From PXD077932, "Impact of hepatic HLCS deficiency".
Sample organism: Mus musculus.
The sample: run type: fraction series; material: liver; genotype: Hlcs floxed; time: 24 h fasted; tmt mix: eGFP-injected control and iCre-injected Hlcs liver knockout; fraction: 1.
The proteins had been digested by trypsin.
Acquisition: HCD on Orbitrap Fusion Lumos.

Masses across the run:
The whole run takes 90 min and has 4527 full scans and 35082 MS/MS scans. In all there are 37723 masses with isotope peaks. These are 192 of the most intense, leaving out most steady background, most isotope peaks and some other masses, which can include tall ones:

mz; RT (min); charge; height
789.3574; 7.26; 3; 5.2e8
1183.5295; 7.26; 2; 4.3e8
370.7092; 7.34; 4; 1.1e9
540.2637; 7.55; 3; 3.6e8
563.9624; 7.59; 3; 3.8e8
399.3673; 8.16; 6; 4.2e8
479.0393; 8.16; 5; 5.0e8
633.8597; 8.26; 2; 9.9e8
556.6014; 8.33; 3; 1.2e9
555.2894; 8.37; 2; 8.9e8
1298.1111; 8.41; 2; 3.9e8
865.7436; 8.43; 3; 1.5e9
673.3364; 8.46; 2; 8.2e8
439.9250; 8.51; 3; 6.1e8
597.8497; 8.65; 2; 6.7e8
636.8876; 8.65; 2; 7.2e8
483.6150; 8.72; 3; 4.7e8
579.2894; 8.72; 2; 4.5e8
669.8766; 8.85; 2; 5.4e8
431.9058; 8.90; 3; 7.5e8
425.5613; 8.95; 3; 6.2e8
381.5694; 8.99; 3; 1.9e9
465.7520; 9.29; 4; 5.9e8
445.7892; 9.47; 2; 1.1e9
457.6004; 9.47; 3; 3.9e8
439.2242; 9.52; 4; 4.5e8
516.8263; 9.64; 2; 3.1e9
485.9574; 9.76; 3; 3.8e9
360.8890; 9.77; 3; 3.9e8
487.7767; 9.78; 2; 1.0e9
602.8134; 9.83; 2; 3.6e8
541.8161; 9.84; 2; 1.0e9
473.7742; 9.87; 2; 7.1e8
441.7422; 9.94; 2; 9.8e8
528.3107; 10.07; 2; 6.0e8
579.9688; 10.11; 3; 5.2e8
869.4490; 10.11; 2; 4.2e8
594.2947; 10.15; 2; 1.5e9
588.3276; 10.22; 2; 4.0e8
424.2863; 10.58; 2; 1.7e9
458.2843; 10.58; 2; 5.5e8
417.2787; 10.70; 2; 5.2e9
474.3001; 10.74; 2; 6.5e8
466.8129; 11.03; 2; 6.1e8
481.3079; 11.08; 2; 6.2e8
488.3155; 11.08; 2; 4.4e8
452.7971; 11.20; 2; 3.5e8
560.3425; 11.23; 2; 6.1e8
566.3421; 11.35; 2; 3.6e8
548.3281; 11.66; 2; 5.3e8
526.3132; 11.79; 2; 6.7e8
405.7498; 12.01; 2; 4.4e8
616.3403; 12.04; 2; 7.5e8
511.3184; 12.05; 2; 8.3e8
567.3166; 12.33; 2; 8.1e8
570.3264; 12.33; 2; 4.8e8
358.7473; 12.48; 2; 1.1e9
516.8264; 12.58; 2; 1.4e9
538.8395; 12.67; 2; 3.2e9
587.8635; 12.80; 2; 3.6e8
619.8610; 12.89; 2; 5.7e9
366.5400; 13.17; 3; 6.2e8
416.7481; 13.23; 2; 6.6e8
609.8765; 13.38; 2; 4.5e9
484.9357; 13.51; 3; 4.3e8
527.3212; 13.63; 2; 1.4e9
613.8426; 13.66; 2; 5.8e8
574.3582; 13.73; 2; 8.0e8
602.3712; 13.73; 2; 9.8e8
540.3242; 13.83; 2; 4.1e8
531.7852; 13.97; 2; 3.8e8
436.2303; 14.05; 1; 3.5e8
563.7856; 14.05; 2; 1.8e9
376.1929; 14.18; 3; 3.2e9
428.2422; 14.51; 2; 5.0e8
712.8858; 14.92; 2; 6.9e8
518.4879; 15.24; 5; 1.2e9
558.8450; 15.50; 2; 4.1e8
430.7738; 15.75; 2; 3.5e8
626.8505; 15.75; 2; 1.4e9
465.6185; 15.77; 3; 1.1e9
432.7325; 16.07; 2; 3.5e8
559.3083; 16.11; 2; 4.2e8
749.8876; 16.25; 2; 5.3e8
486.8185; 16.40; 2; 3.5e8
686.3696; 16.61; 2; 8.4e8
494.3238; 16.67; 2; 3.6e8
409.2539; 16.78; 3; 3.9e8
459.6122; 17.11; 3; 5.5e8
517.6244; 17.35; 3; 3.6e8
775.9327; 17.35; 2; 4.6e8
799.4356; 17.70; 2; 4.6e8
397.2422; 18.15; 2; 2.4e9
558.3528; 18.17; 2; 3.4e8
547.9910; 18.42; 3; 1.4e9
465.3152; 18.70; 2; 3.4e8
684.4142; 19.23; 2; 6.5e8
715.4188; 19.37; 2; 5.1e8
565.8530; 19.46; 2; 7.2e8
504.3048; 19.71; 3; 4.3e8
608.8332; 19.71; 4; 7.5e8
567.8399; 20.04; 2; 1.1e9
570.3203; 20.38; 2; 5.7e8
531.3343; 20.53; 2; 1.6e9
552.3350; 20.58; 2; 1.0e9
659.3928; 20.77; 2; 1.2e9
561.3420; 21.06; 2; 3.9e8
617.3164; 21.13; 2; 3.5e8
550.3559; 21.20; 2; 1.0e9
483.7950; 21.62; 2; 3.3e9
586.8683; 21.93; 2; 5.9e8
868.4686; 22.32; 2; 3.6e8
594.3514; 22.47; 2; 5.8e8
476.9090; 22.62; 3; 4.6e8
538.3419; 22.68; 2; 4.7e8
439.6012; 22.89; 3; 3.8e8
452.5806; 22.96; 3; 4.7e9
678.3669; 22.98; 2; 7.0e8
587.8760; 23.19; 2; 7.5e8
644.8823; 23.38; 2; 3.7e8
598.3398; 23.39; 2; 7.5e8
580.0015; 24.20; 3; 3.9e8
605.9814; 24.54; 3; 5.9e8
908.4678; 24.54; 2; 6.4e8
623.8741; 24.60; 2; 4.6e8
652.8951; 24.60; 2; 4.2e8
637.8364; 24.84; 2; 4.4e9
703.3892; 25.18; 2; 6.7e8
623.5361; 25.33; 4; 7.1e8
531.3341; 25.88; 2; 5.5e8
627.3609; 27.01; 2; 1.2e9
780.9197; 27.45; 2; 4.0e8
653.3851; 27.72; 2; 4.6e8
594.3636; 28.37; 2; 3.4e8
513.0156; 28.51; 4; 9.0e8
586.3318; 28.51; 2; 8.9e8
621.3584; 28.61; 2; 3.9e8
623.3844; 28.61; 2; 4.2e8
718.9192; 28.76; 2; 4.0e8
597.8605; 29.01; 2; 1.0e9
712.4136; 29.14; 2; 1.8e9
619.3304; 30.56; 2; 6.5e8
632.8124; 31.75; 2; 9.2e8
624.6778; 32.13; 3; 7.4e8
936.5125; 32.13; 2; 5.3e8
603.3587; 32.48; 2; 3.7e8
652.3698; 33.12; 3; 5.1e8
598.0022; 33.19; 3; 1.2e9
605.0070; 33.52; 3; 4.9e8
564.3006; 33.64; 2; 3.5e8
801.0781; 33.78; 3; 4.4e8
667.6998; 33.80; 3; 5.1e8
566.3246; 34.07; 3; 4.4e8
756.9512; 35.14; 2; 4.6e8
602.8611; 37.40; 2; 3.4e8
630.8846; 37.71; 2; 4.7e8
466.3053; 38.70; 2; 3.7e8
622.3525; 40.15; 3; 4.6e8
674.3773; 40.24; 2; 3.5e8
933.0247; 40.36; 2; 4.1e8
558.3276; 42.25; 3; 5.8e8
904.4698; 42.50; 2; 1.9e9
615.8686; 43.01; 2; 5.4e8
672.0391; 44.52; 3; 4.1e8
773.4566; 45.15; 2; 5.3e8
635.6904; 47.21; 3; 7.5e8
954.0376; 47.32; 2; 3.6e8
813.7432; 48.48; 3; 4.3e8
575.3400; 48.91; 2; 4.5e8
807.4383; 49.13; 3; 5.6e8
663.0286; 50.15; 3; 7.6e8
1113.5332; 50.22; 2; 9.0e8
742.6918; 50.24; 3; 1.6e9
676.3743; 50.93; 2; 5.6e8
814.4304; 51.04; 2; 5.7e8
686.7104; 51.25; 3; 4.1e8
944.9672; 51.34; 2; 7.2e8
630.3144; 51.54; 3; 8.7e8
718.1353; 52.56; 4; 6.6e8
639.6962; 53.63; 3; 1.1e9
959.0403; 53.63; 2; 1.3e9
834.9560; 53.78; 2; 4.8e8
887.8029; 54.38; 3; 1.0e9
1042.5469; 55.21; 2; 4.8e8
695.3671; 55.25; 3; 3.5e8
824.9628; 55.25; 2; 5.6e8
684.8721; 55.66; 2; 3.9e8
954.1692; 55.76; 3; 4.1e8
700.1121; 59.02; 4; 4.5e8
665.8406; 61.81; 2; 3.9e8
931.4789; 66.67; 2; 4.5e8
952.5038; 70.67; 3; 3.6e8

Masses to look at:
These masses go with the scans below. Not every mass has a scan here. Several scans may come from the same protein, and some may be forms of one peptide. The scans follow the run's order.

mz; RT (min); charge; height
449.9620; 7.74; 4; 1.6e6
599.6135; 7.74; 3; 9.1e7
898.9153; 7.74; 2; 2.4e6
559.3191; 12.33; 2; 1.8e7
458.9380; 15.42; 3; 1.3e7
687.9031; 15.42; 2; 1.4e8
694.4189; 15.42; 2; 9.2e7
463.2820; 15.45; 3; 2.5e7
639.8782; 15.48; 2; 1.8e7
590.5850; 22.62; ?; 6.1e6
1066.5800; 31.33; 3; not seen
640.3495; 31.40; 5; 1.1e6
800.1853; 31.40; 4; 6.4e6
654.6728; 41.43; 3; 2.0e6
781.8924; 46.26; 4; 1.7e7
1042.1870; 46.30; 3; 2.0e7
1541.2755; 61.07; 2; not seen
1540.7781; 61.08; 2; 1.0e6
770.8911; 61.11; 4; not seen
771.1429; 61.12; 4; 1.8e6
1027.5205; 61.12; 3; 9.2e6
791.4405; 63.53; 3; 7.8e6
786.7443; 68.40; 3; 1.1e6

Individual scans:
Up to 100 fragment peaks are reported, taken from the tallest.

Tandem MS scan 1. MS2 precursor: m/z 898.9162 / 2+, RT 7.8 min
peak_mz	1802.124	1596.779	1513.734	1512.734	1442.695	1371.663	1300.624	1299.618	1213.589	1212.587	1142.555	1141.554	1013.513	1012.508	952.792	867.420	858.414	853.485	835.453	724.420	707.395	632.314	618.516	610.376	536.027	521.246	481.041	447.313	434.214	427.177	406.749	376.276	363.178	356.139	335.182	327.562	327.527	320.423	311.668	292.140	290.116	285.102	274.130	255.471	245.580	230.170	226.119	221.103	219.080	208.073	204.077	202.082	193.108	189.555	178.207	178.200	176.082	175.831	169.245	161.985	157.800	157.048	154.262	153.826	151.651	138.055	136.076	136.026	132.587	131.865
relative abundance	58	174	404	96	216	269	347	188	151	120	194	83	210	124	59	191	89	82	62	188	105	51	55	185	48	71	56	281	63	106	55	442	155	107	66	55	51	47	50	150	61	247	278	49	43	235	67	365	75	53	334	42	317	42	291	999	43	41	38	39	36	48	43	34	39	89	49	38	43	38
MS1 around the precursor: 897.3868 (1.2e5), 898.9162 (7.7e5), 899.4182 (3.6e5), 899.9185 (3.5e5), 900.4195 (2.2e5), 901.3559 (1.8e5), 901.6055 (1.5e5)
Proposed peptides: {"HM(ox)AAASAEC(cam)QNYAK(tmt)": "very strong"}
Fragment matches:
y1: 376.276
y2: 447.313
y3: 610.376
y4: 724.420
y6: 1012.508
y7: 1141.554
y8: 1212.587
y9: 1299.618
y12: 1512.734
b2: 285.102
b3: 356.139
b4: 427.177
y4-NH3: 707.395
y5-NH3: 835.453
b2-CH4SO: 221.103
b3-CH4SO: 292.140
b4-CH4SO: 363.178
b5-CH4SO: 434.214
b6-CH4SO: 521.246
int. M(ox)AA: 290.116
imm. Y: 136.076
whole tag: 230.170
y8 13C: 1213.589

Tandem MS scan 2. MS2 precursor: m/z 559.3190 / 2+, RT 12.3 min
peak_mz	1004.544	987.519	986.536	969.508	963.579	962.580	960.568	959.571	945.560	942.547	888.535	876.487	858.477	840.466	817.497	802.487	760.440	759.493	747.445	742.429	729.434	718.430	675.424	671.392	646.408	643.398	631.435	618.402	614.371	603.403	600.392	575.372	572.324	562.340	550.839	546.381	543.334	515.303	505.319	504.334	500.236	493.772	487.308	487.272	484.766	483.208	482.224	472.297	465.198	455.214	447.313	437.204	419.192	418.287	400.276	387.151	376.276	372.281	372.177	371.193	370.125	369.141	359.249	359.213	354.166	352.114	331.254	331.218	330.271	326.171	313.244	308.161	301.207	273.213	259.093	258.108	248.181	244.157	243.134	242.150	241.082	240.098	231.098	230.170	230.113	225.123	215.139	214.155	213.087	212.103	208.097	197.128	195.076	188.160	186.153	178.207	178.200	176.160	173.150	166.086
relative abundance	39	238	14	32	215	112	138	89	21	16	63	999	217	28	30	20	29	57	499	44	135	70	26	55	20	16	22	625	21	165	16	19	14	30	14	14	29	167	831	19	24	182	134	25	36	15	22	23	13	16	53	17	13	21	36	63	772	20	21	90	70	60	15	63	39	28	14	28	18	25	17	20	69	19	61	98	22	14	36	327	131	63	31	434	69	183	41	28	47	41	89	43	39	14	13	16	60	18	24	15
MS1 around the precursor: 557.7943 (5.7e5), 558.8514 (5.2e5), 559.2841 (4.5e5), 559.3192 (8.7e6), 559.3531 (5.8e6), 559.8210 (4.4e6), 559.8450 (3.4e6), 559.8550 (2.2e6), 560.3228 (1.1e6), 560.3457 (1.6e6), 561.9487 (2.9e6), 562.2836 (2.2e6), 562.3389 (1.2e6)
Proposed peptides: {"IQEELEK(tmt)": "strong"}
Fragment matches:
y1: 376.276
y2: 505.319
y3: 618.402
y4: 747.445
y5: 876.487
y6: 1004.544
b2: 242.150
b3: 371.193
b4: 500.236
y1-NH3: 359.249
y2-H2O: 487.308
y3-H2O: 600.392
y4-H2O: 729.434
y5-H2O: 858.477
y6-H2O: 986.536
y6-NH3: 987.519
y6-H2O++: 493.772
b2-NH3: 225.123
b3-NH3: 354.166
b4-H2O: 482.224
b4-NH3: 483.208
a2: 214.155
int. EL-CO: 215.139
int. QE-CO: 230.113
int. EE-CO: 231.098
int. QE-H2O: 240.098
int. EE-H2O: 241.082
int. EL: 243.134
int. QE: 258.108
int. EE: 259.093
int. QEE-H2O: 369.141
int. EEL: 372.177
int. QEE: 387.151
whole tag: 230.170

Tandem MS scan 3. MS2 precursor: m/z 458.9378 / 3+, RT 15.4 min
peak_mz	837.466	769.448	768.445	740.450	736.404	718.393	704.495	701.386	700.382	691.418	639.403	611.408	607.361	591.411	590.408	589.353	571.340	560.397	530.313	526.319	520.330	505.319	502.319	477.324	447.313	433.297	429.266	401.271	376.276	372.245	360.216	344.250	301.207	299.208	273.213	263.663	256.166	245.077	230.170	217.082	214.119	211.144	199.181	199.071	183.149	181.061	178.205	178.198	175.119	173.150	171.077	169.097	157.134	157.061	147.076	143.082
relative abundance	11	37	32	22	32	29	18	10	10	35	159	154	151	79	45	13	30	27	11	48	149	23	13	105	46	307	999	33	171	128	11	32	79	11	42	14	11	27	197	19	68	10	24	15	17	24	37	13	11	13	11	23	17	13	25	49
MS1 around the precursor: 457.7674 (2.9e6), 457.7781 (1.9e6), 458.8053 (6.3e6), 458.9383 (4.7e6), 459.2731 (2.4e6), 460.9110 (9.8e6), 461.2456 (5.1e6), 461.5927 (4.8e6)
Proposed peptides: {"(tmt)-AAGPLESSGK(tmt)": "very strong"}
Fragment matches:
y1: 376.276
y2: 433.297
y3: 520.330
y4: 607.361
y5: 736.404
b1: 301.207
b2: 372.245
b3: 429.266
b4: 526.319
b5: 639.403
b6: 768.445
y3-H2O: 502.319
y4-H2O: 589.353
y5-H2O: 718.393
b7-H2O: 837.466
a1: 273.213
a2: 344.250
a3: 401.271
a5: 611.408
a6: 740.450
int. PL-CO: 183.149
int. ES-H2O: 199.071
int. PL: 211.144
int. ES: 217.082
whole tag: 230.170

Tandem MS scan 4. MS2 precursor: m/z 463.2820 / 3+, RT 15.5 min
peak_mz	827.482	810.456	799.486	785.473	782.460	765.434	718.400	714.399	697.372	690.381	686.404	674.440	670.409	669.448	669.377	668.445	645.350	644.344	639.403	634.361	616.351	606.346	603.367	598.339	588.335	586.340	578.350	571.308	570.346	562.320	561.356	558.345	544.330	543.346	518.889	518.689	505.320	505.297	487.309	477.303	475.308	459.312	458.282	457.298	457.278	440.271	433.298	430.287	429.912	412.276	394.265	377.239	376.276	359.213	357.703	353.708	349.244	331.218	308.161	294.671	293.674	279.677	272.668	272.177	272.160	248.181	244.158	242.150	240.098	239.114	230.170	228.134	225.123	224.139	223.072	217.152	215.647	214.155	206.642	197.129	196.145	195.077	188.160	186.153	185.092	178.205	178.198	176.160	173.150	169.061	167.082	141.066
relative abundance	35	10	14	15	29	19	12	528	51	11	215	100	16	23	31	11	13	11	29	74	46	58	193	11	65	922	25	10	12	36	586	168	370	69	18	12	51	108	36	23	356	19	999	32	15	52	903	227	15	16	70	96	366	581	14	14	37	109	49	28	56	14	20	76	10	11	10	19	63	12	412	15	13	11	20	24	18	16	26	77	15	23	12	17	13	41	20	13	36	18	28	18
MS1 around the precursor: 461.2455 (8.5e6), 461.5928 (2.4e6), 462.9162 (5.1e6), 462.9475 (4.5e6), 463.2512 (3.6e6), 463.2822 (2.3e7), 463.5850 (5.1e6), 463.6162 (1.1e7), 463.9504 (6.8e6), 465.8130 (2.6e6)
Proposed peptides: {"(tmt)-EVQQLQGK(tmt)": "very strong"}
Fragment matches:
y1: 376.276
y2: 433.298
y2++: 217.152
y3: 561.356
y4: 674.440
b1: 359.213
b2: 458.282
b3: 586.340
b4: 714.399
b5: 827.482
y3-H2O: 543.346
y3-NH3: 544.330
y3-NH3++: 272.668
y5-NH3: 785.473
b2-H2O: 440.271
b4-NH3: 697.372
b5-NH3: 810.456
a1: 331.218
a2: 430.287
a3: 558.345
a4: 686.404
a5: 799.486
p-H2O+++: 457.278
int. QL-CO: 214.155
int. VQ: 228.134
int. QL: 242.150
whole tag: 230.170

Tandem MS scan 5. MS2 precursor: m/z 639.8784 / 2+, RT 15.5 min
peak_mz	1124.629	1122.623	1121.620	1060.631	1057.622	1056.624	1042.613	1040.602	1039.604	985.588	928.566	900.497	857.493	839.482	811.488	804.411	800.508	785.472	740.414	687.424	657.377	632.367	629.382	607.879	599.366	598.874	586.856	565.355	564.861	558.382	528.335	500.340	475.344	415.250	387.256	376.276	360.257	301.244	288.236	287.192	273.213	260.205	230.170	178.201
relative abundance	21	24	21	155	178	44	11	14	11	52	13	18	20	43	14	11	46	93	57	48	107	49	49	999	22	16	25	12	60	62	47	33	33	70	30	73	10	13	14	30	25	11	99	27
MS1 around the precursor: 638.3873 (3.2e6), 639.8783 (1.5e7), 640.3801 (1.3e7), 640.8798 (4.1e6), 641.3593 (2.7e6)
Proposed peptides: {"(tmt)-GQLEM(ox)VK(tmt)": "very strong"}
Fragment matches:
y1: 376.276
y2: 475.344
b1: 287.192
b2: 415.250
b3: 528.335
b4: 657.377
b5: 804.411
y3-CH4SO: 558.382
y4-CH4SO: 687.424
y5-CH4SO: 800.508
y6-CH4SO: 928.566
b5-CH4SO: 740.414
b6-CH4SO: 839.482
a2: 387.256
a3: 500.340
a4: 629.382
p-CH4SO++: 607.879
whole tag: 230.170

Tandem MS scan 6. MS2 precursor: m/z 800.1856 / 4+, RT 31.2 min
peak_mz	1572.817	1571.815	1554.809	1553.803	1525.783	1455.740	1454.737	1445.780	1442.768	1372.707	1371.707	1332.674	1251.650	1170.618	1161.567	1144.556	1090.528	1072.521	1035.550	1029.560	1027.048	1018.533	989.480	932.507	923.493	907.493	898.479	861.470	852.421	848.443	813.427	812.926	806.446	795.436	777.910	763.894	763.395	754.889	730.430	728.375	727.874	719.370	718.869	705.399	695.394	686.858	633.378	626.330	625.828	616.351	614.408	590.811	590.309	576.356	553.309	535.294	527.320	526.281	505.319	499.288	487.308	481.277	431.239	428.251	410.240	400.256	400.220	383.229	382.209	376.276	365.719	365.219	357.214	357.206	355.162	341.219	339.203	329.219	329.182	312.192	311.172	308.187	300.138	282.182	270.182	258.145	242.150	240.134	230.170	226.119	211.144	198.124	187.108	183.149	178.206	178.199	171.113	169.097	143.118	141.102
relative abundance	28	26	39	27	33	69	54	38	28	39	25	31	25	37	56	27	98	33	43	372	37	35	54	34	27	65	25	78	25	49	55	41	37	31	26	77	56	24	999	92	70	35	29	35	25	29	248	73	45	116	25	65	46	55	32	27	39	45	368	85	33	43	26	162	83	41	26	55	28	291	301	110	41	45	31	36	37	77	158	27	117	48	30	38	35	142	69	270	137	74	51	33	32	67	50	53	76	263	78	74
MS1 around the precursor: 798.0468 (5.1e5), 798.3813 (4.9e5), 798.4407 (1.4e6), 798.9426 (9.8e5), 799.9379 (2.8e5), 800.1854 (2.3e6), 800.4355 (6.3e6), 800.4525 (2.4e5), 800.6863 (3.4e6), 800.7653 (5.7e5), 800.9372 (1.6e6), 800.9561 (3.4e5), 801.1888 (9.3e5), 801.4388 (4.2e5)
Proposed peptides: {"VSAVAVAPTSVHSSVGHTPIATVPAMPQEK(tmt)": "strong"}
Fragment matches:
y1: 376.276
y2: 505.319
y3: 633.378
y4: 730.430
y4++: 365.719
y5: 861.470
y5++: 431.239
y6: 932.507
y7: 1029.560
y13++: 806.446
b2: 187.108
b3: 258.145
b4: 357.214
b5: 428.251
b6: 527.320
b22++: 1035.550
b28+++: 898.479
y2-H2O: 487.308
y3-NH3: 616.351
y3-H2O++: 308.187
y4-NH3++: 357.206
b2-H2O: 169.097
b3-H2O: 240.134
b4-H2O: 339.203
b5-H2O: 410.240
a4: 329.219
a5: 400.256
int. AV-CO: 143.118
int. AV: 171.113
int. PI-CO: 183.149
int. PQ-CO: 198.124
int. PI: 211.144
int. PQ: 226.119
int. AVA: 242.150
int. VAV: 270.182
int. PIA: 282.182
int. PAM: 300.138
int. TPI: 312.192
int. SAVA: 329.182
int. AVAV: 341.219
int. PQE: 355.162
int. TPIA: 383.229
whole tag: 230.170

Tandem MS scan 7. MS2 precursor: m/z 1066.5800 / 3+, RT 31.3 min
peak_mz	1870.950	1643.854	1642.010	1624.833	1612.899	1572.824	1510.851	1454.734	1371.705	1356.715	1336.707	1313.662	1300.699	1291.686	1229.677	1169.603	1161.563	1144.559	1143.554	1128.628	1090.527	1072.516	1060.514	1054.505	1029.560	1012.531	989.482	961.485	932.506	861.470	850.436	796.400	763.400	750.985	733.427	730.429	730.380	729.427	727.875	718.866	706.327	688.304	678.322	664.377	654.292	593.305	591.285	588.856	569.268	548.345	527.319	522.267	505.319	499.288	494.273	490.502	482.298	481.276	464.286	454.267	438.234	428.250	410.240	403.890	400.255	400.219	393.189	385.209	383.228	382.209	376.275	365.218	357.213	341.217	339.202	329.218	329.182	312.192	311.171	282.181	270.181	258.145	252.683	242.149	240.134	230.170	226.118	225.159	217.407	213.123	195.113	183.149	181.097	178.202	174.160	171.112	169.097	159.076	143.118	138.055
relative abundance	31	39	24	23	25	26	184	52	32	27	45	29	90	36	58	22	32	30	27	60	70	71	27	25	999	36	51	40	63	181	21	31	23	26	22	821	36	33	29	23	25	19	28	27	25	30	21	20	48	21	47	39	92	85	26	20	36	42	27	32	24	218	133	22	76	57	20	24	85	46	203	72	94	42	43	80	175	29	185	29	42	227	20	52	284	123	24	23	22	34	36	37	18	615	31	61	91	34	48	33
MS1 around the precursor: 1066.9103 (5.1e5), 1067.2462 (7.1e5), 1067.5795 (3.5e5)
The same neutral mass as scan 6, in a different charge state and at about the same time. Shared peaks include scan 6's b5, b6, y1, y2, y4, y5, y6 and y7.
Proposed peptides: {"VSAVAVAPTSVHSSVGHTPIATVPAMPQEK(tmt)": "strong"}
Fragment matches:
y1: 376.275
y2: 505.319
y4: 730.429
y5: 861.470
y6: 932.506
y7: 1029.560
y8: 1128.628
y9: 1229.677
y12: 1510.851
b3: 258.145
b4: 357.213
b5: 428.250
b6: 527.319
y7-NH3: 1012.531
y23-H2O++: 1291.686
b2-H2O: 169.097
b3-H2O: 240.134
b4-H2O: 339.202
b5-H2O: 410.240
a4: 329.218
a5: 400.255
int. AV-CO: 143.118
int. SA: 159.076
int. AV: 171.112
int. PQ: 226.118
int. AVA: 242.149
int. VAV: 270.181
int. PIA: 282.181
int. TPI: 312.192
int. SAVA: 329.182
int. AVAV: 341.217
int. TPIA: 383.228
int. PTSV: 385.209
int. GHTP: 393.189
int. PIATV: 482.298
int. PTSVH: 522.267
int. PAMPQE: 654.292
whole tag: 230.170

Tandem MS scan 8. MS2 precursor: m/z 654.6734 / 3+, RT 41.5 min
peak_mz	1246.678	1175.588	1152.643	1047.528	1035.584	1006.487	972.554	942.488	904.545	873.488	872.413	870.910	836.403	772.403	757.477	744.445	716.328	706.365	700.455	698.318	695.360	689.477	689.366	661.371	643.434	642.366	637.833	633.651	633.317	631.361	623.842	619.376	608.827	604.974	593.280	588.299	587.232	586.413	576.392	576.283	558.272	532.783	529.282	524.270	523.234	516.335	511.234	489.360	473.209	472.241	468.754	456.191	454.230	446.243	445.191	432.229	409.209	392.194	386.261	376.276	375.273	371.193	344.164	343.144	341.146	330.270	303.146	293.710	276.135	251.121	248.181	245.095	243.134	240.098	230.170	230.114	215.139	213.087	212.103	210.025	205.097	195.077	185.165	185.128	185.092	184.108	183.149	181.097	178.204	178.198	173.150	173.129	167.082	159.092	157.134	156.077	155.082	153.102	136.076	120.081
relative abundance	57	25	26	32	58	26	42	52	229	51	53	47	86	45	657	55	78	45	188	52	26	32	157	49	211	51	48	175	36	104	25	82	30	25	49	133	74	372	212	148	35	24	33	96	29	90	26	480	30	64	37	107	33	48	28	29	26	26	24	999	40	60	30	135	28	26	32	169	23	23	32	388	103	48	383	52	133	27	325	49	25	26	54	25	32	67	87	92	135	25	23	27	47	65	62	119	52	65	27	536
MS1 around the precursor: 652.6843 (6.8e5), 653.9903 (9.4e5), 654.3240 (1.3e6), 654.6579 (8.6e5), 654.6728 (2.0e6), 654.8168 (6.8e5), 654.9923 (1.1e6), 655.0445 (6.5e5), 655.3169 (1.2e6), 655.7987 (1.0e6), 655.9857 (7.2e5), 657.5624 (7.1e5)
Proposed peptides: {"LEQTPM(ox)PNMFGGGPLK(tmt)": "strong", "LEQTP(ox)MPNMFGGGPLK(tmt)": "very weak"}
The peaks do not settle the modification site.
Fragment matches (first sequence):
y1: 376.276
y2: 489.360
y3: 586.413
y3++: 293.710
y4: 643.434
y5: 700.455
y6: 757.477
y7: 904.545
y8: 1035.584
y10: 1246.678
y10++: 623.842
b2: 243.134
b3: 371.193
b4: 472.241
b6: 716.328
b4-H2O: 454.230
b6-H2O: 698.318
a2: 215.139
int. GP: 155.082
int. PN-CO: 184.108
int. FG: 205.097
int. PN: 212.103
int. QT: 230.114
int. PM(ox): 245.095
int. PNM: 343.144
int. PM(ox)PN: 456.191
int. PM(ox)PNM: 587.232
imm. F: 120.081
whole tag: 230.170

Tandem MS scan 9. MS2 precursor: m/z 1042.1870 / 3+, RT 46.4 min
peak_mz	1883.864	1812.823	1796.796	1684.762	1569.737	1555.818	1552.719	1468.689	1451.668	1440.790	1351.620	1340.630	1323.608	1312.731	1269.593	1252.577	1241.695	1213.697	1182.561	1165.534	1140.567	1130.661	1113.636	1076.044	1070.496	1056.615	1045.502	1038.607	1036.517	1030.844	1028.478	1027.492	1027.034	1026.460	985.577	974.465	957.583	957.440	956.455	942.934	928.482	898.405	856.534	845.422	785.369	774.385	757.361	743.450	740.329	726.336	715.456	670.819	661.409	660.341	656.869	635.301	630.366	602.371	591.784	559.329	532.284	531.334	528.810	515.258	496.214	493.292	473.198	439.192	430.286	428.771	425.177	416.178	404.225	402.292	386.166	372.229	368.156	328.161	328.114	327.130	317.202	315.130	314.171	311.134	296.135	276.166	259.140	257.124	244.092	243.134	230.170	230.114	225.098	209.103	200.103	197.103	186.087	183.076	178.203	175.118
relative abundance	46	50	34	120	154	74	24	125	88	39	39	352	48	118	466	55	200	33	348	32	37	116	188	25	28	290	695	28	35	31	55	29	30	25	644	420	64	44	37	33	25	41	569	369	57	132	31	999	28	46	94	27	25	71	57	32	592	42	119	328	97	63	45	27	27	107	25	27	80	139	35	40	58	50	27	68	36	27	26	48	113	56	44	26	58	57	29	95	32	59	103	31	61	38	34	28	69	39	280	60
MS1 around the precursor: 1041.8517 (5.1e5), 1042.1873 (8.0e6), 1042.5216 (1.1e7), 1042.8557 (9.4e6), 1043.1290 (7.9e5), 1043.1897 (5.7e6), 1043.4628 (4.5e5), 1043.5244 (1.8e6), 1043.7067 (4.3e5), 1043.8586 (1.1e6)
Proposed peptides: {"(tmt)-SIEALLEAGQAQDTQASHAEANQQQTR": "very strong"}
Fragment matches:
y1: 175.118
y2: 276.166
y3: 404.225
y4: 532.284
y5: 660.341
y6: 774.385
y7: 845.422
y8: 974.465
y9: 1045.502
y10: 1182.561
y10++: 591.784
y11: 1269.593
y11++: 635.301
y12: 1340.630
y12++: 670.819
y13: 1468.689
y14: 1569.737
y14++: 785.369
y15: 1684.762
y16: 1812.823
y17: 1883.864
y20++: 1070.496
b1: 317.202
b2: 430.286
b3: 559.329
b4: 630.366
b5: 743.450
b6: 856.534
b7: 985.577
b8: 1056.615
b9: 1113.636
b10: 1241.695
b11: 1312.731
b12: 1440.790
b13: 1555.818
b19++: 1076.044
b20++: 1140.567
y2-NH3: 259.140
y4-NH3: 515.258
y6-NH3: 757.361
y8-H2O: 956.455
y8-NH3: 957.440
y9-H2O: 1027.492
y9-NH3: 1028.478
y10-NH3: 1165.534
y11-NH3: 1252.577
y12-NH3: 1323.608
y13-NH3: 1451.668
y13-NH3++: 726.336
y14-NH3: 1552.719
y16-NH3++: 898.405
y19-NH3++: 1026.460
b8-H2O: 1038.607
a2: 402.292
a3: 531.334
a4: 602.371
a5: 715.456
a7: 957.583
a10: 1213.697
p-NH3+++: 1036.517
int. GQ: 186.087
int. SH-CO: 197.103
int. QA: 200.103
int. HA: 209.103
int. SH: 225.098
int. TQ: 230.114
int. IE: 243.134
int. QD: 244.092
int. QQ: 257.124
int. ASH: 296.135
int. IEA: 314.171
int. AQD: 315.130
int. QAQ: 328.161
int. EAGQ: 386.166
int. AQDT: 416.178
int. SHAE: 425.177
int. QDTQ: 473.198
whole tag: 230.170

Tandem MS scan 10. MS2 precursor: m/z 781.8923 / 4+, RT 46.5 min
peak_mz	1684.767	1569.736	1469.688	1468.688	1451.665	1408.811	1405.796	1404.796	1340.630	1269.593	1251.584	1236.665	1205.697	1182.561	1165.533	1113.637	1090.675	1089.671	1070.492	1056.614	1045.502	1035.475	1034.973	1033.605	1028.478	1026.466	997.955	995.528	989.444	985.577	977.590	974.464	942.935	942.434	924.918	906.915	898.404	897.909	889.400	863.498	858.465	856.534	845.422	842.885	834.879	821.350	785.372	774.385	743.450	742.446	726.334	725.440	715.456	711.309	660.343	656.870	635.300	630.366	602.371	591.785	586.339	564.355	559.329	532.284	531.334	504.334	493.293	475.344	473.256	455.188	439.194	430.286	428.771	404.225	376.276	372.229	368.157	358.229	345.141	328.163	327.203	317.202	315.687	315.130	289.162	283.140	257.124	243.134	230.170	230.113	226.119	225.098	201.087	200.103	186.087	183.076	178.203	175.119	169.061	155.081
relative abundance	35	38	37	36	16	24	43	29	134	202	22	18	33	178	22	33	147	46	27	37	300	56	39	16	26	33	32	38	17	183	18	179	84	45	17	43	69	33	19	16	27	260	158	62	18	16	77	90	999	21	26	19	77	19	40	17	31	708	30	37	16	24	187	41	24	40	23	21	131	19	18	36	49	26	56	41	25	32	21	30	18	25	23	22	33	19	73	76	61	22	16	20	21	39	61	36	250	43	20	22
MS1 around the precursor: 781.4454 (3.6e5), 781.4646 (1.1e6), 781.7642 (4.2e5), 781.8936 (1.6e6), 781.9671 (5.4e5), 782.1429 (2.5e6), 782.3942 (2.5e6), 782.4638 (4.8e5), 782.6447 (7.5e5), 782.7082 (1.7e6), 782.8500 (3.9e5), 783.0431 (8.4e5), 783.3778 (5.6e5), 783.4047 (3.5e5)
The same neutral mass as scan 9, at another charge and at about the same time. Recurring here: scan 9's y11, y11++, y12, y13, y14, y14++, y15 and y20++.
Proposed peptides: {"(tmt)-SIEALLEAGQAQDTQASHAEANQQQTR": "very strong"}
Fragment matches:
y1: 175.119
y3: 404.225
y4: 532.284
y5: 660.343
y6: 774.385
y7: 845.422
y8: 974.464
y9: 1045.502
y10: 1182.561
y10++: 591.785
y11: 1269.593
y11++: 635.300
y12: 1340.630
y13: 1468.688
y14: 1569.736
y14++: 785.372
y15: 1684.767
y15++: 842.885
y16++: 906.915
y17++: 942.434
y19++: 1034.973
y20++: 1070.492
b1: 317.202
b2: 430.286
b3: 559.329
b4: 630.366
b5: 743.450
b6: 856.534
b7: 985.577
b8: 1056.614
b9: 1113.637
y9-NH3: 1028.478
y10-NH3: 1165.533
y11-H2O: 1251.584
y13-NH3: 1451.665
y13-NH3++: 726.334
y16-H2O++: 897.909
y16-NH3++: 898.404
y18-NH3++: 997.955
y19-NH3++: 1026.466
b5-H2O: 725.440
a3: 531.334
a4: 602.371
a5: 715.456
int. EA-H2O: 183.076
int. GQ: 186.087
int. QA: 200.103
int. EA: 201.087
int. SH: 225.098
int. TQ: 230.113
int. IE: 243.134
int. QQ: 257.124
int. AQD: 315.130
int. QAQ: 328.163
int. QDT: 345.141
whole tag: 230.170
y17++ 13C: 942.935
y19++ 13C: 1035.475
y13 13C: 1469.688

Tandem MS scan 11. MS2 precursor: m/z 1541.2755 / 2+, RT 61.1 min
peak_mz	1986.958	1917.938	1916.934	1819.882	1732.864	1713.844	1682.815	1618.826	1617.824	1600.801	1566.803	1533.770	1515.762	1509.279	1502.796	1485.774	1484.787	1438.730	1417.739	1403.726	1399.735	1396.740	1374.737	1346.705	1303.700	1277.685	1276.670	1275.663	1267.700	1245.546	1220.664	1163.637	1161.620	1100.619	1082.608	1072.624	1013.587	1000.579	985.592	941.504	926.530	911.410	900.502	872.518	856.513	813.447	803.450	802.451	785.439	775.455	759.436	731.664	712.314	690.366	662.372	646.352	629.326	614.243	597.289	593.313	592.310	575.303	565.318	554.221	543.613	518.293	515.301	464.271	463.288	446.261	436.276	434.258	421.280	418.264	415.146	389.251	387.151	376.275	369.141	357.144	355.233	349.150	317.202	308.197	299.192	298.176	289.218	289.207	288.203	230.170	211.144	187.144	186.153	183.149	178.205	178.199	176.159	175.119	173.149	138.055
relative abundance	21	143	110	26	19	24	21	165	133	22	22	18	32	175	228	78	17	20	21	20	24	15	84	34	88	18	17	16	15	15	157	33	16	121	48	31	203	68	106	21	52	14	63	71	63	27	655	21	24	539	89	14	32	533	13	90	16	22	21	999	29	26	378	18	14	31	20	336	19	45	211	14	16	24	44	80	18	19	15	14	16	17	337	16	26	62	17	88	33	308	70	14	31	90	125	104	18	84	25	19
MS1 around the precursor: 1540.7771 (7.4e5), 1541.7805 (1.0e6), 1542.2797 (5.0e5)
Proposed peptides: {"(tmt)-SFEPLPISPSDDQAM(ox)GYQLLQETIR via the M+1 peak": "very strong"}
Fragment matches:
y1: 175.119
y2: 288.203
y3: 389.251
y4: 518.293
y5: 646.352
y6: 759.436
y7: 872.518
y8: 1000.579
y9: 1163.637
y10: 1220.664
y12: 1438.730
y13: 1566.803
b1: 317.202
b2: 464.271
b3: 593.313
b4: 690.366
b5: 803.450
b6: 900.502
b7: 1013.587
b8: 1100.619
b11: 1399.735
b14: 1713.844
y5-NH3: 629.326
y11-CH4SO: 1303.700
y12-CH4SO: 1374.737
y13-CH4SO: 1502.796
y14-CH4SO: 1617.824
y16-CH4SO: 1819.882
y17-CH4SO: 1916.934
b2-H2O: 446.261
b3-H2O: 575.303
b5-H2O: 785.439
b8-H2O: 1082.608
a1: 289.207
a2: 436.276
a3: 565.318
a4: 662.372
a5: 775.455
a7: 985.592
a8: 1072.624
int. PL-CO: 183.149
int. PL: 211.144
int. PIS: 298.176
int. PLP: 308.197
int. GYQ: 349.150
int. QLL: 355.233
int. SPSD: 387.151
int. PSDD: 415.146
int. PLPI: 421.280
int. PISPSD: 597.289
int. PSDDQA: 614.243
whole tag: 230.170
y14-CH4SO 13C: 1618.826
y17-CH4SO 13C: 1917.938

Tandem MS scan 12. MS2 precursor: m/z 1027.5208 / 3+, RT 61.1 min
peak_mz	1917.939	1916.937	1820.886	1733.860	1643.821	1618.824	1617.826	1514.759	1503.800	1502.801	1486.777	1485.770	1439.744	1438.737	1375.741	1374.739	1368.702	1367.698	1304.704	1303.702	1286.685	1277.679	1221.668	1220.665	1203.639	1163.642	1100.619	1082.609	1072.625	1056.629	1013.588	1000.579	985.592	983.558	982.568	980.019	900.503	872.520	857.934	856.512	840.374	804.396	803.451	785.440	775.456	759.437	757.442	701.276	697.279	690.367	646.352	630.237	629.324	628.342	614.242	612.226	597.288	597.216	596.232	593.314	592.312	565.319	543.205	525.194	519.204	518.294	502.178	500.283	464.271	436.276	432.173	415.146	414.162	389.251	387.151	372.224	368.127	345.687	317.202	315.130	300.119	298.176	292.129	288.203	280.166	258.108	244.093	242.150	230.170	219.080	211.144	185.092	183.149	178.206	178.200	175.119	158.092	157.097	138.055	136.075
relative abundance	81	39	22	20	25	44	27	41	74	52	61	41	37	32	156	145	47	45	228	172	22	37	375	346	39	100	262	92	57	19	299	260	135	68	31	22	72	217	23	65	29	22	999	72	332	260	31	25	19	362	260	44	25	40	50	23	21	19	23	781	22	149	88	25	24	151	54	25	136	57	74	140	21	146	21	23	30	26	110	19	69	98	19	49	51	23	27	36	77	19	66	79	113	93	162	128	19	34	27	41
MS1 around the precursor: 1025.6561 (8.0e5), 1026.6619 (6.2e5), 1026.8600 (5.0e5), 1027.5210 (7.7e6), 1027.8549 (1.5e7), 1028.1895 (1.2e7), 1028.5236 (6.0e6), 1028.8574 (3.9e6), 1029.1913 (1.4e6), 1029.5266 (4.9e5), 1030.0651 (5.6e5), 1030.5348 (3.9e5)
Proposed peptides: {"(tmt)-SFEPLPISPSDDQAM(ox)GYQLLQETIR": "very strong"}
Fragment matches:
y1: 175.119
y2: 288.203
y3: 389.251
y4: 518.294
y5: 646.352
y6: 759.437
y7: 872.520
y8: 1000.579
y9: 1163.642
y10: 1220.665
y11: 1367.698
y12: 1438.737
b1: 317.202
b2: 464.271
b3: 593.314
b4: 690.367
b5: 803.451
b6: 900.503
b7: 1013.588
b8: 1100.619
b12: 1514.759
y1-NH3: 158.092
y3-NH3: 372.224
y4-H2O: 500.283
y5-H2O: 628.342
y5-NH3: 629.324
y8-H2O: 982.568
y8-NH3: 983.558
y10-NH3: 1203.639
y11-CH4SO: 1303.702
y12-CH4SO: 1374.739
y13-CH4SO: 1502.801
y14-CH4SO: 1617.826
y17-CH4SO: 1916.937
b5-H2O: 785.440
b8-H2O: 1082.609
a2: 436.276
a3: 565.319
a5: 775.456
a7: 985.592
a8: 1072.625
int. SP-CO: 157.097
int. PL-CO: 183.149
int. SP: 185.092
int. PL: 211.144
int. AM(ox): 219.080
int. QL: 242.150
int. DQ: 244.093
int. QE: 258.108
int. PIS-H2O: 280.166
int. YQ: 292.129
int. PIS: 298.176
int. PSD: 300.119
int. DQA: 315.130
int. M(ox)GY: 368.127
int. SPSD: 387.151
int. PSDD: 415.146
int. PSDDQ: 543.205
int. PISPSD: 597.288
int. PSDDQA: 614.242
imm. Y: 136.075
whole tag: 230.170
y10 13C: 1221.668
y11-CH4SO 13C: 1304.704
y11 13C: 1368.702
y12-CH4SO 13C: 1375.741
y12 13C: 1439.744
y13-CH4SO 13C: 1503.800
y14-CH4SO 13C: 1618.824
y17-CH4SO 13C: 1917.939

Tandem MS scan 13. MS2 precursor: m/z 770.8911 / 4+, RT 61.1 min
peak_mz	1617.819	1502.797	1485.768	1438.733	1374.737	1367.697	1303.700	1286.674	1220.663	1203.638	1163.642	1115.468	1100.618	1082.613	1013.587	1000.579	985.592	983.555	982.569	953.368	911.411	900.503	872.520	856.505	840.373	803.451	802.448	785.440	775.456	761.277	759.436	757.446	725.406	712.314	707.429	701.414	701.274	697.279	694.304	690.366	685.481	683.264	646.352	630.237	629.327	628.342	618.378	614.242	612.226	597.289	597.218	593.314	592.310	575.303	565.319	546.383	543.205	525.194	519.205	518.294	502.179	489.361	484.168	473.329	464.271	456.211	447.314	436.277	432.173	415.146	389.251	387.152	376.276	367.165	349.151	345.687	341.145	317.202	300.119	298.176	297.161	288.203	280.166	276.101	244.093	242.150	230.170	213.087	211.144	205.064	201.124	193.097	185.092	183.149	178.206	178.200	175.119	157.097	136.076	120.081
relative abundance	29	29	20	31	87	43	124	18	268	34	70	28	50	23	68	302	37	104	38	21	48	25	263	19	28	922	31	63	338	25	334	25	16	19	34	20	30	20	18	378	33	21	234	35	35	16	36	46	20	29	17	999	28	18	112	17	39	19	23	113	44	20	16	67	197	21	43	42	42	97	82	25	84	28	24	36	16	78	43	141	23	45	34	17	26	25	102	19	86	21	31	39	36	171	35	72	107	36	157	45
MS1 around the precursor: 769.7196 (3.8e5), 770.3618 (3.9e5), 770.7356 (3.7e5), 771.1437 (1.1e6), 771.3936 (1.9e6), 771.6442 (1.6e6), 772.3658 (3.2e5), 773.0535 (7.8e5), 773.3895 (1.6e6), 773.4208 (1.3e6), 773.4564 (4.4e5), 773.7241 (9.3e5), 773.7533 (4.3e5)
Same neutral mass as scan 12, in a different charge state and at about the same time. Shared peaks include that scan's y5, y6, y7, y8, y9, y10, y11 and y12.
Proposed peptides: {"(tmt)-SFEPLPISPSDDQAM(ox)GYQLLQETIR": "very strong"}
Fragment matches:
y1: 175.119
y2: 288.203
y3: 389.251
y4: 518.294
y5: 646.352
y6: 759.436
y7: 872.520
y8: 1000.579
y9: 1163.642
y10: 1220.663
y11: 1367.697
y12: 1438.733
b1: 317.202
b2: 464.271
b3: 593.314
b4: 690.366
b5: 803.451
b6: 900.503
b7: 1013.587
b8: 1100.618
y5-H2O: 628.342
y5-NH3: 629.327
y8-H2O: 982.569
y8-NH3: 983.555
y10-NH3: 1203.638
y11-CH4SO: 1303.700
y12-CH4SO: 1374.737
y13-CH4SO: 1502.797
y14-CH4SO: 1617.819
b3-H2O: 575.303
b5-H2O: 785.440
b8-H2O: 1082.613
a2: 436.277
a3: 565.319
a5: 775.456
a7: 985.592
int. SP-CO: 157.097
int. PL-CO: 183.149
int. SP: 185.092
int. IS: 201.124
int. M(ox)G: 205.064
int. PL: 211.144
int. QL: 242.150
int. DQ: 244.093
int. AM(ox)G: 276.101
int. PIS-H2O: 280.166
int. PIS: 298.176
int. PSD: 300.119
int. GYQ: 349.151
int. SPSD: 387.152
int. PSDD: 415.146
int. PSDDQ: 543.205
int. PISPSD: 597.289
int. PSDDQA: 614.242
imm. F: 120.081
imm. Y: 136.076
whole tag: 230.170

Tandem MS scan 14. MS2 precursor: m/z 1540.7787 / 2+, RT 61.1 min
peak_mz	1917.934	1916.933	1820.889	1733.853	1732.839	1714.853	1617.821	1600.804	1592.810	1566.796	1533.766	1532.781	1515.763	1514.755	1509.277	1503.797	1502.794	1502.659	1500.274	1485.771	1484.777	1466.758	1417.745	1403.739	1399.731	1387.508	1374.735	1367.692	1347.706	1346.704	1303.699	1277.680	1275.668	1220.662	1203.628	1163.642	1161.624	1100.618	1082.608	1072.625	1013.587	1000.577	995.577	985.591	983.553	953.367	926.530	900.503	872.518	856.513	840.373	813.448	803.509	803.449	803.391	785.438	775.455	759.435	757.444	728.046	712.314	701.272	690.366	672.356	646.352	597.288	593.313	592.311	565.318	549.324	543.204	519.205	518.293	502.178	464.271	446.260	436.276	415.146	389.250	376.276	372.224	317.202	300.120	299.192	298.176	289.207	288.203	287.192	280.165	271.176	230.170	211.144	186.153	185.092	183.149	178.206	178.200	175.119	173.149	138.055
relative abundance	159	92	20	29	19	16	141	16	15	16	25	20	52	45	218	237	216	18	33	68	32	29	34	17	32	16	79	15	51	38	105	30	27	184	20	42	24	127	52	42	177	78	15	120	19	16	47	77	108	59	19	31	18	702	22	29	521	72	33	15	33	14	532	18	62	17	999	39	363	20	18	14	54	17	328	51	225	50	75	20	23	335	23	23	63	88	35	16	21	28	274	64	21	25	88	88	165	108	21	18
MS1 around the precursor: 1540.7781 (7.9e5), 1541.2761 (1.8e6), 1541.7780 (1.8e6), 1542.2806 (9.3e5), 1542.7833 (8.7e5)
The same neutral mass as scan 12, at another charge and at about the same time. Shared peaks include scan 12's y4, y5, y6, y7, y8, y9, y10 and y11.
Proposed peptides: {"(tmt)-SFEPLPISPSDDQAM(ox)GYQLLQETIR": "very strong"}
Fragment matches:
y1: 175.119
y2: 288.203
y3: 389.250
y4: 518.293
y5: 646.352
y6: 759.435
y7: 872.518
y8: 1000.577
y9: 1163.642
y10: 1220.662
y11: 1367.692
y13: 1566.796
b1: 317.202
b2: 464.271
b3: 593.313
b4: 690.366
b5: 803.449
b6: 900.503
b7: 1013.587
b8: 1100.618
b11: 1399.731
b12: 1514.755
y2-NH3: 271.176
y3-NH3: 372.224
y8-NH3: 983.553
y10-NH3: 1203.628
y11-CH4SO: 1303.699
y12-CH4SO: 1374.735
y13-CH4SO: 1502.794
y14-CH4SO: 1617.821
y15-CH4SO: 1732.839
y17-CH4SO: 1916.933
b2-H2O: 446.260
b4-H2O: 672.356
b5-H2O: 785.438
b7-H2O: 995.577
b8-H2O: 1082.608
a1: 289.207
a2: 436.276
a3: 565.318
a5: 775.455
a7: 985.591
a8: 1072.625
int. PL-CO: 183.149
int. SP: 185.092
int. PL: 211.144
int. PIS-H2O: 280.165
int. PIS: 298.176
int. PSD: 300.120
int. PSDD: 415.146
int. PSDDQ: 543.204
int. PISPSD: 597.288
whole tag: 230.170
y13-CH4SO 13C: 1503.797
b12 13C: 1515.763
y15-CH4SO 13C: 1733.853
y17-CH4SO 13C: 1917.934

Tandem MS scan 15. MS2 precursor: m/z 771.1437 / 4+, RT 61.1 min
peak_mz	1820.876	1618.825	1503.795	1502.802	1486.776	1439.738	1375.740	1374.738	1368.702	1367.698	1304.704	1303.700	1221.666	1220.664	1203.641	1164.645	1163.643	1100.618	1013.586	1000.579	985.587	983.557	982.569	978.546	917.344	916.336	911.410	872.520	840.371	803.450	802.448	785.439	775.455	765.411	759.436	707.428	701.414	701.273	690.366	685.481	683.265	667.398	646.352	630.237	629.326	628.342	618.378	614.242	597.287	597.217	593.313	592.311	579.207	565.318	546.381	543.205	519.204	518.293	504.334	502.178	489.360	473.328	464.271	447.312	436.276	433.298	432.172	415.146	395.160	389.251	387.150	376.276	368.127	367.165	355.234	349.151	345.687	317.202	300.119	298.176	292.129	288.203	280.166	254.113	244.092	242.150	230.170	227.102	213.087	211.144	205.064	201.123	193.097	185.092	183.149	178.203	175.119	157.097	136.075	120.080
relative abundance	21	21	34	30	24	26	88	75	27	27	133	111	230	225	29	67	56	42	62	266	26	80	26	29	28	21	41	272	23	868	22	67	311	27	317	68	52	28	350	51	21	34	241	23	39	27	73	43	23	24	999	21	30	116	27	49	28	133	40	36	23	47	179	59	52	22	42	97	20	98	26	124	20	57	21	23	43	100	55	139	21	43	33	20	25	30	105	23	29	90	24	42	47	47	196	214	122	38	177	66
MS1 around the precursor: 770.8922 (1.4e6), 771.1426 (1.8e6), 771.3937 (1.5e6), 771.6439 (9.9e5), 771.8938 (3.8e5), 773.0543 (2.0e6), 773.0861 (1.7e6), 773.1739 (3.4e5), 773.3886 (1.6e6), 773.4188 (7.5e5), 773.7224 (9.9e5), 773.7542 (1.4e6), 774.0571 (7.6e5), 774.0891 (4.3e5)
Proposed peptides: {"(tmt)-SFEPLPISPSDDQAM(ox)GYQLLQETIR via the M+1 peak": "very strong"}
Fragment matches:
y1: 175.119
y2: 288.203
y3: 389.251
y4: 518.293
y5: 646.352
y6: 759.436
y7: 872.520
y8: 1000.579
y9: 1163.643
y10: 1220.664
y11: 1367.698
b1: 317.202
b2: 464.271
b3: 593.313
b4: 690.366
b5: 803.450
b7: 1013.586
b8: 1100.618
y5-H2O: 628.342
y5-NH3: 629.326
y8-H2O: 982.569
y8-NH3: 983.557
y10-NH3: 1203.641
y11-CH4SO: 1303.700
y12-CH4SO: 1374.738
y13-CH4SO: 1502.802
b5-H2O: 785.439
a2: 436.276
a3: 565.318
a5: 775.455
a7: 985.587
int. SP-CO: 157.097
int. PL-CO: 183.149
int. SP: 185.092
int. IS: 201.123
int. M(ox)G: 205.064
int. PL: 211.144
int. EP: 227.102
int. QL: 242.150
int. DQ: 244.092
int. PIS-H2O: 280.166
int. YQ: 292.129
int. PIS: 298.176
int. PSD: 300.119
int. GYQ: 349.151
int. QLL: 355.234
int. M(ox)GY: 368.127
int. SPSD: 387.150
int. PSDD: 415.146
int. PSDDQ: 543.205
int. PISPSD: 597.287
int. PSDDQA: 614.242
imm. F: 120.080
imm. Y: 136.075
whole tag: 230.170
y9 13C: 1164.645
y10 13C: 1221.666
y11-CH4SO 13C: 1304.704
y11 13C: 1368.702
y12-CH4SO 13C: 1375.740
y13-CH4SO 13C: 1503.795

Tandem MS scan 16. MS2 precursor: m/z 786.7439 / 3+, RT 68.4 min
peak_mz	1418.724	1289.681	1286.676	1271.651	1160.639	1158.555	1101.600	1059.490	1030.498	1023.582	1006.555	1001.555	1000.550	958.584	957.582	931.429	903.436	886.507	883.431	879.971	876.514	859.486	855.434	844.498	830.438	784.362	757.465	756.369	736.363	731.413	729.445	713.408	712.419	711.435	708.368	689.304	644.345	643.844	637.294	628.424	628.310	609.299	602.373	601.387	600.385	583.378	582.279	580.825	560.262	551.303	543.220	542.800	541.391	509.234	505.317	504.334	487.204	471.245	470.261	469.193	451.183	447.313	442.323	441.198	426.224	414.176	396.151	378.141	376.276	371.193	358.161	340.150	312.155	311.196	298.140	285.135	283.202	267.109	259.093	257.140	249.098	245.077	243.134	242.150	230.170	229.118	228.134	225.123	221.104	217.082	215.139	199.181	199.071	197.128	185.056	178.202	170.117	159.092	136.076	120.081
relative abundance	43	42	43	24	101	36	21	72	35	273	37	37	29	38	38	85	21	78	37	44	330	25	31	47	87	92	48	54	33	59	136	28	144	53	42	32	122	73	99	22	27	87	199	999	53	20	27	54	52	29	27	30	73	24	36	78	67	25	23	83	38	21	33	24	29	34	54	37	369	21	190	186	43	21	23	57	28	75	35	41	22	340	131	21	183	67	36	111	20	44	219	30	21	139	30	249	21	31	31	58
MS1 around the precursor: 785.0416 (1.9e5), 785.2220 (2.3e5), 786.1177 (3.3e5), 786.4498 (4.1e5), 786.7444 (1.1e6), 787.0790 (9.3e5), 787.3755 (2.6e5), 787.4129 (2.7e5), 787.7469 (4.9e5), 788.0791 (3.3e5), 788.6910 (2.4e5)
Proposed peptides: {"ELDELVGAIEEHFFQPQK(tmt)": "very strong"}
Fragment matches:
y1: 376.276
y2: 504.334
y3: 601.387
y4: 729.445
y5: 876.514
y6: 1023.582
y7: 1160.639
y7++: 580.825
y8: 1289.681
y9: 1418.724
y12++: 830.438
y13++: 879.971
b2: 243.134
b3: 358.161
b4: 487.204
y3-H2O: 583.378
y4-H2O: 711.435
y4-NH3: 712.419
y5-NH3: 859.486
y6-NH3: 1006.555
b2-H2O: 225.123
b3-H2O: 340.150
b4-H2O: 469.193
b5-H2O: 582.279
a2: 215.139
int. DE-CO: 217.082
int. VGA: 228.134
int. LD: 229.118
int. GAI: 242.150
int. DE: 245.077
int. EH-H2O: 249.098
int. HF-CO: 257.140
int. EE: 259.093
int. EH: 267.109
int. HF: 285.135
int. GAIE: 371.193
int. EEH-H2O: 378.141
int. EEH: 396.151
int. EHF: 414.176
int. LDEL: 471.245
int. IEEH: 509.234
int. EEHF: 543.220
int. HFFQ: 560.262
imm. F: 120.081
whole tag: 230.170

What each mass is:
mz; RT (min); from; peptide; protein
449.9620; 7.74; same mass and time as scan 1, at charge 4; HM(ox)AAASAEC(cam)QNYAK(tmt); Rrbp1
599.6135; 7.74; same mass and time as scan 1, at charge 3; HM(ox)AAASAEC(cam)QNYAK(tmt); Rrbp1
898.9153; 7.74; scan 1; HM(ox)AAASAEC(cam)QNYAK(tmt); Rrbp1
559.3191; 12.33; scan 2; IQEELEK(tmt); Rrbp1 (or a close relative)
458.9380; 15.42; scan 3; (tmt)-AAGPLESSGK(tmt); Rrbp1
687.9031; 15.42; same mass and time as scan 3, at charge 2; (tmt)-AAGPLESSGK(tmt); Rrbp1
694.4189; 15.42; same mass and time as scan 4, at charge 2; (tmt)-EVQQLQGK(tmt); Rrbp1
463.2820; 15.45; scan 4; (tmt)-EVQQLQGK(tmt); Rrbp1
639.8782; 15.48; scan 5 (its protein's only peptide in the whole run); (tmt)-GQLEM(ox)VK(tmt); Gpam (rests on one peptide)
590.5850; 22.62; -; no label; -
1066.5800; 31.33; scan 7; VSAVAVAPTSVHSSVGHTPIATVPAMPQEK(tmt); Rrbp1
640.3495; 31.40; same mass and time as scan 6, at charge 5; VSAVAVAPTSVHSSVGHTPIATVPAMPQEK(tmt); Rrbp1
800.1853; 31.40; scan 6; VSAVAVAPTSVHSSVGHTPIATVPAMPQEK(tmt); Rrbp1
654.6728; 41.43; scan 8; LEQTPM(ox)PNMFGGGPLK(tmt) (site uncertain); Pm20d1
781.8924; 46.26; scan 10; (tmt)-SIEALLEAGQAQDTQASHAEANQQQTR; Rrbp1
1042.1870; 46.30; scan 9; (tmt)-SIEALLEAGQAQDTQASHAEANQQQTR; Rrbp1
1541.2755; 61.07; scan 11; (tmt)-SFEPLPISPSDDQAM(ox)GYQLLQETIR via the M+1 peak; Pm20d1
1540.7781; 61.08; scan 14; (tmt)-SFEPLPISPSDDQAM(ox)GYQLLQETIR; Pm20d1
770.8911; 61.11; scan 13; (tmt)-SFEPLPISPSDDQAM(ox)GYQLLQETIR; Pm20d1
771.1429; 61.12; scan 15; (tmt)-SFEPLPISPSDDQAM(ox)GYQLLQETIR via the M+1 peak; Pm20d1
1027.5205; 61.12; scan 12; (tmt)-SFEPLPISPSDDQAM(ox)GYQLLQETIR; Pm20d1
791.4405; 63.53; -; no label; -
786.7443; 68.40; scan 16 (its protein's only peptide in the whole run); ELDELVGAIEEHFFQPQK(tmt); Pgm2 (rests on one peptide)

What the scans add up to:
- Scans 1, 2, 3, 4, 6, 7, 9 and 10: 6 peptides of Ribosome-binding protein 1 (Rrbp1, Q99PL5). These scans cover residues 102-131, 975-982, 1162-1188, 1407-1420, 1520-1526 and 1529-1538 of its 1605 residues. 1 of the peptides could also come from a close relative.
- Scans 8, 11, 12, 13, 14 and 15: 2 peptides of N-fatty-acyl-amino acid synthase/hydrolase PM20D1 (Pm20d1, Q8C165). These scans cover residues 278-293 and 394-418 of its 503 residues.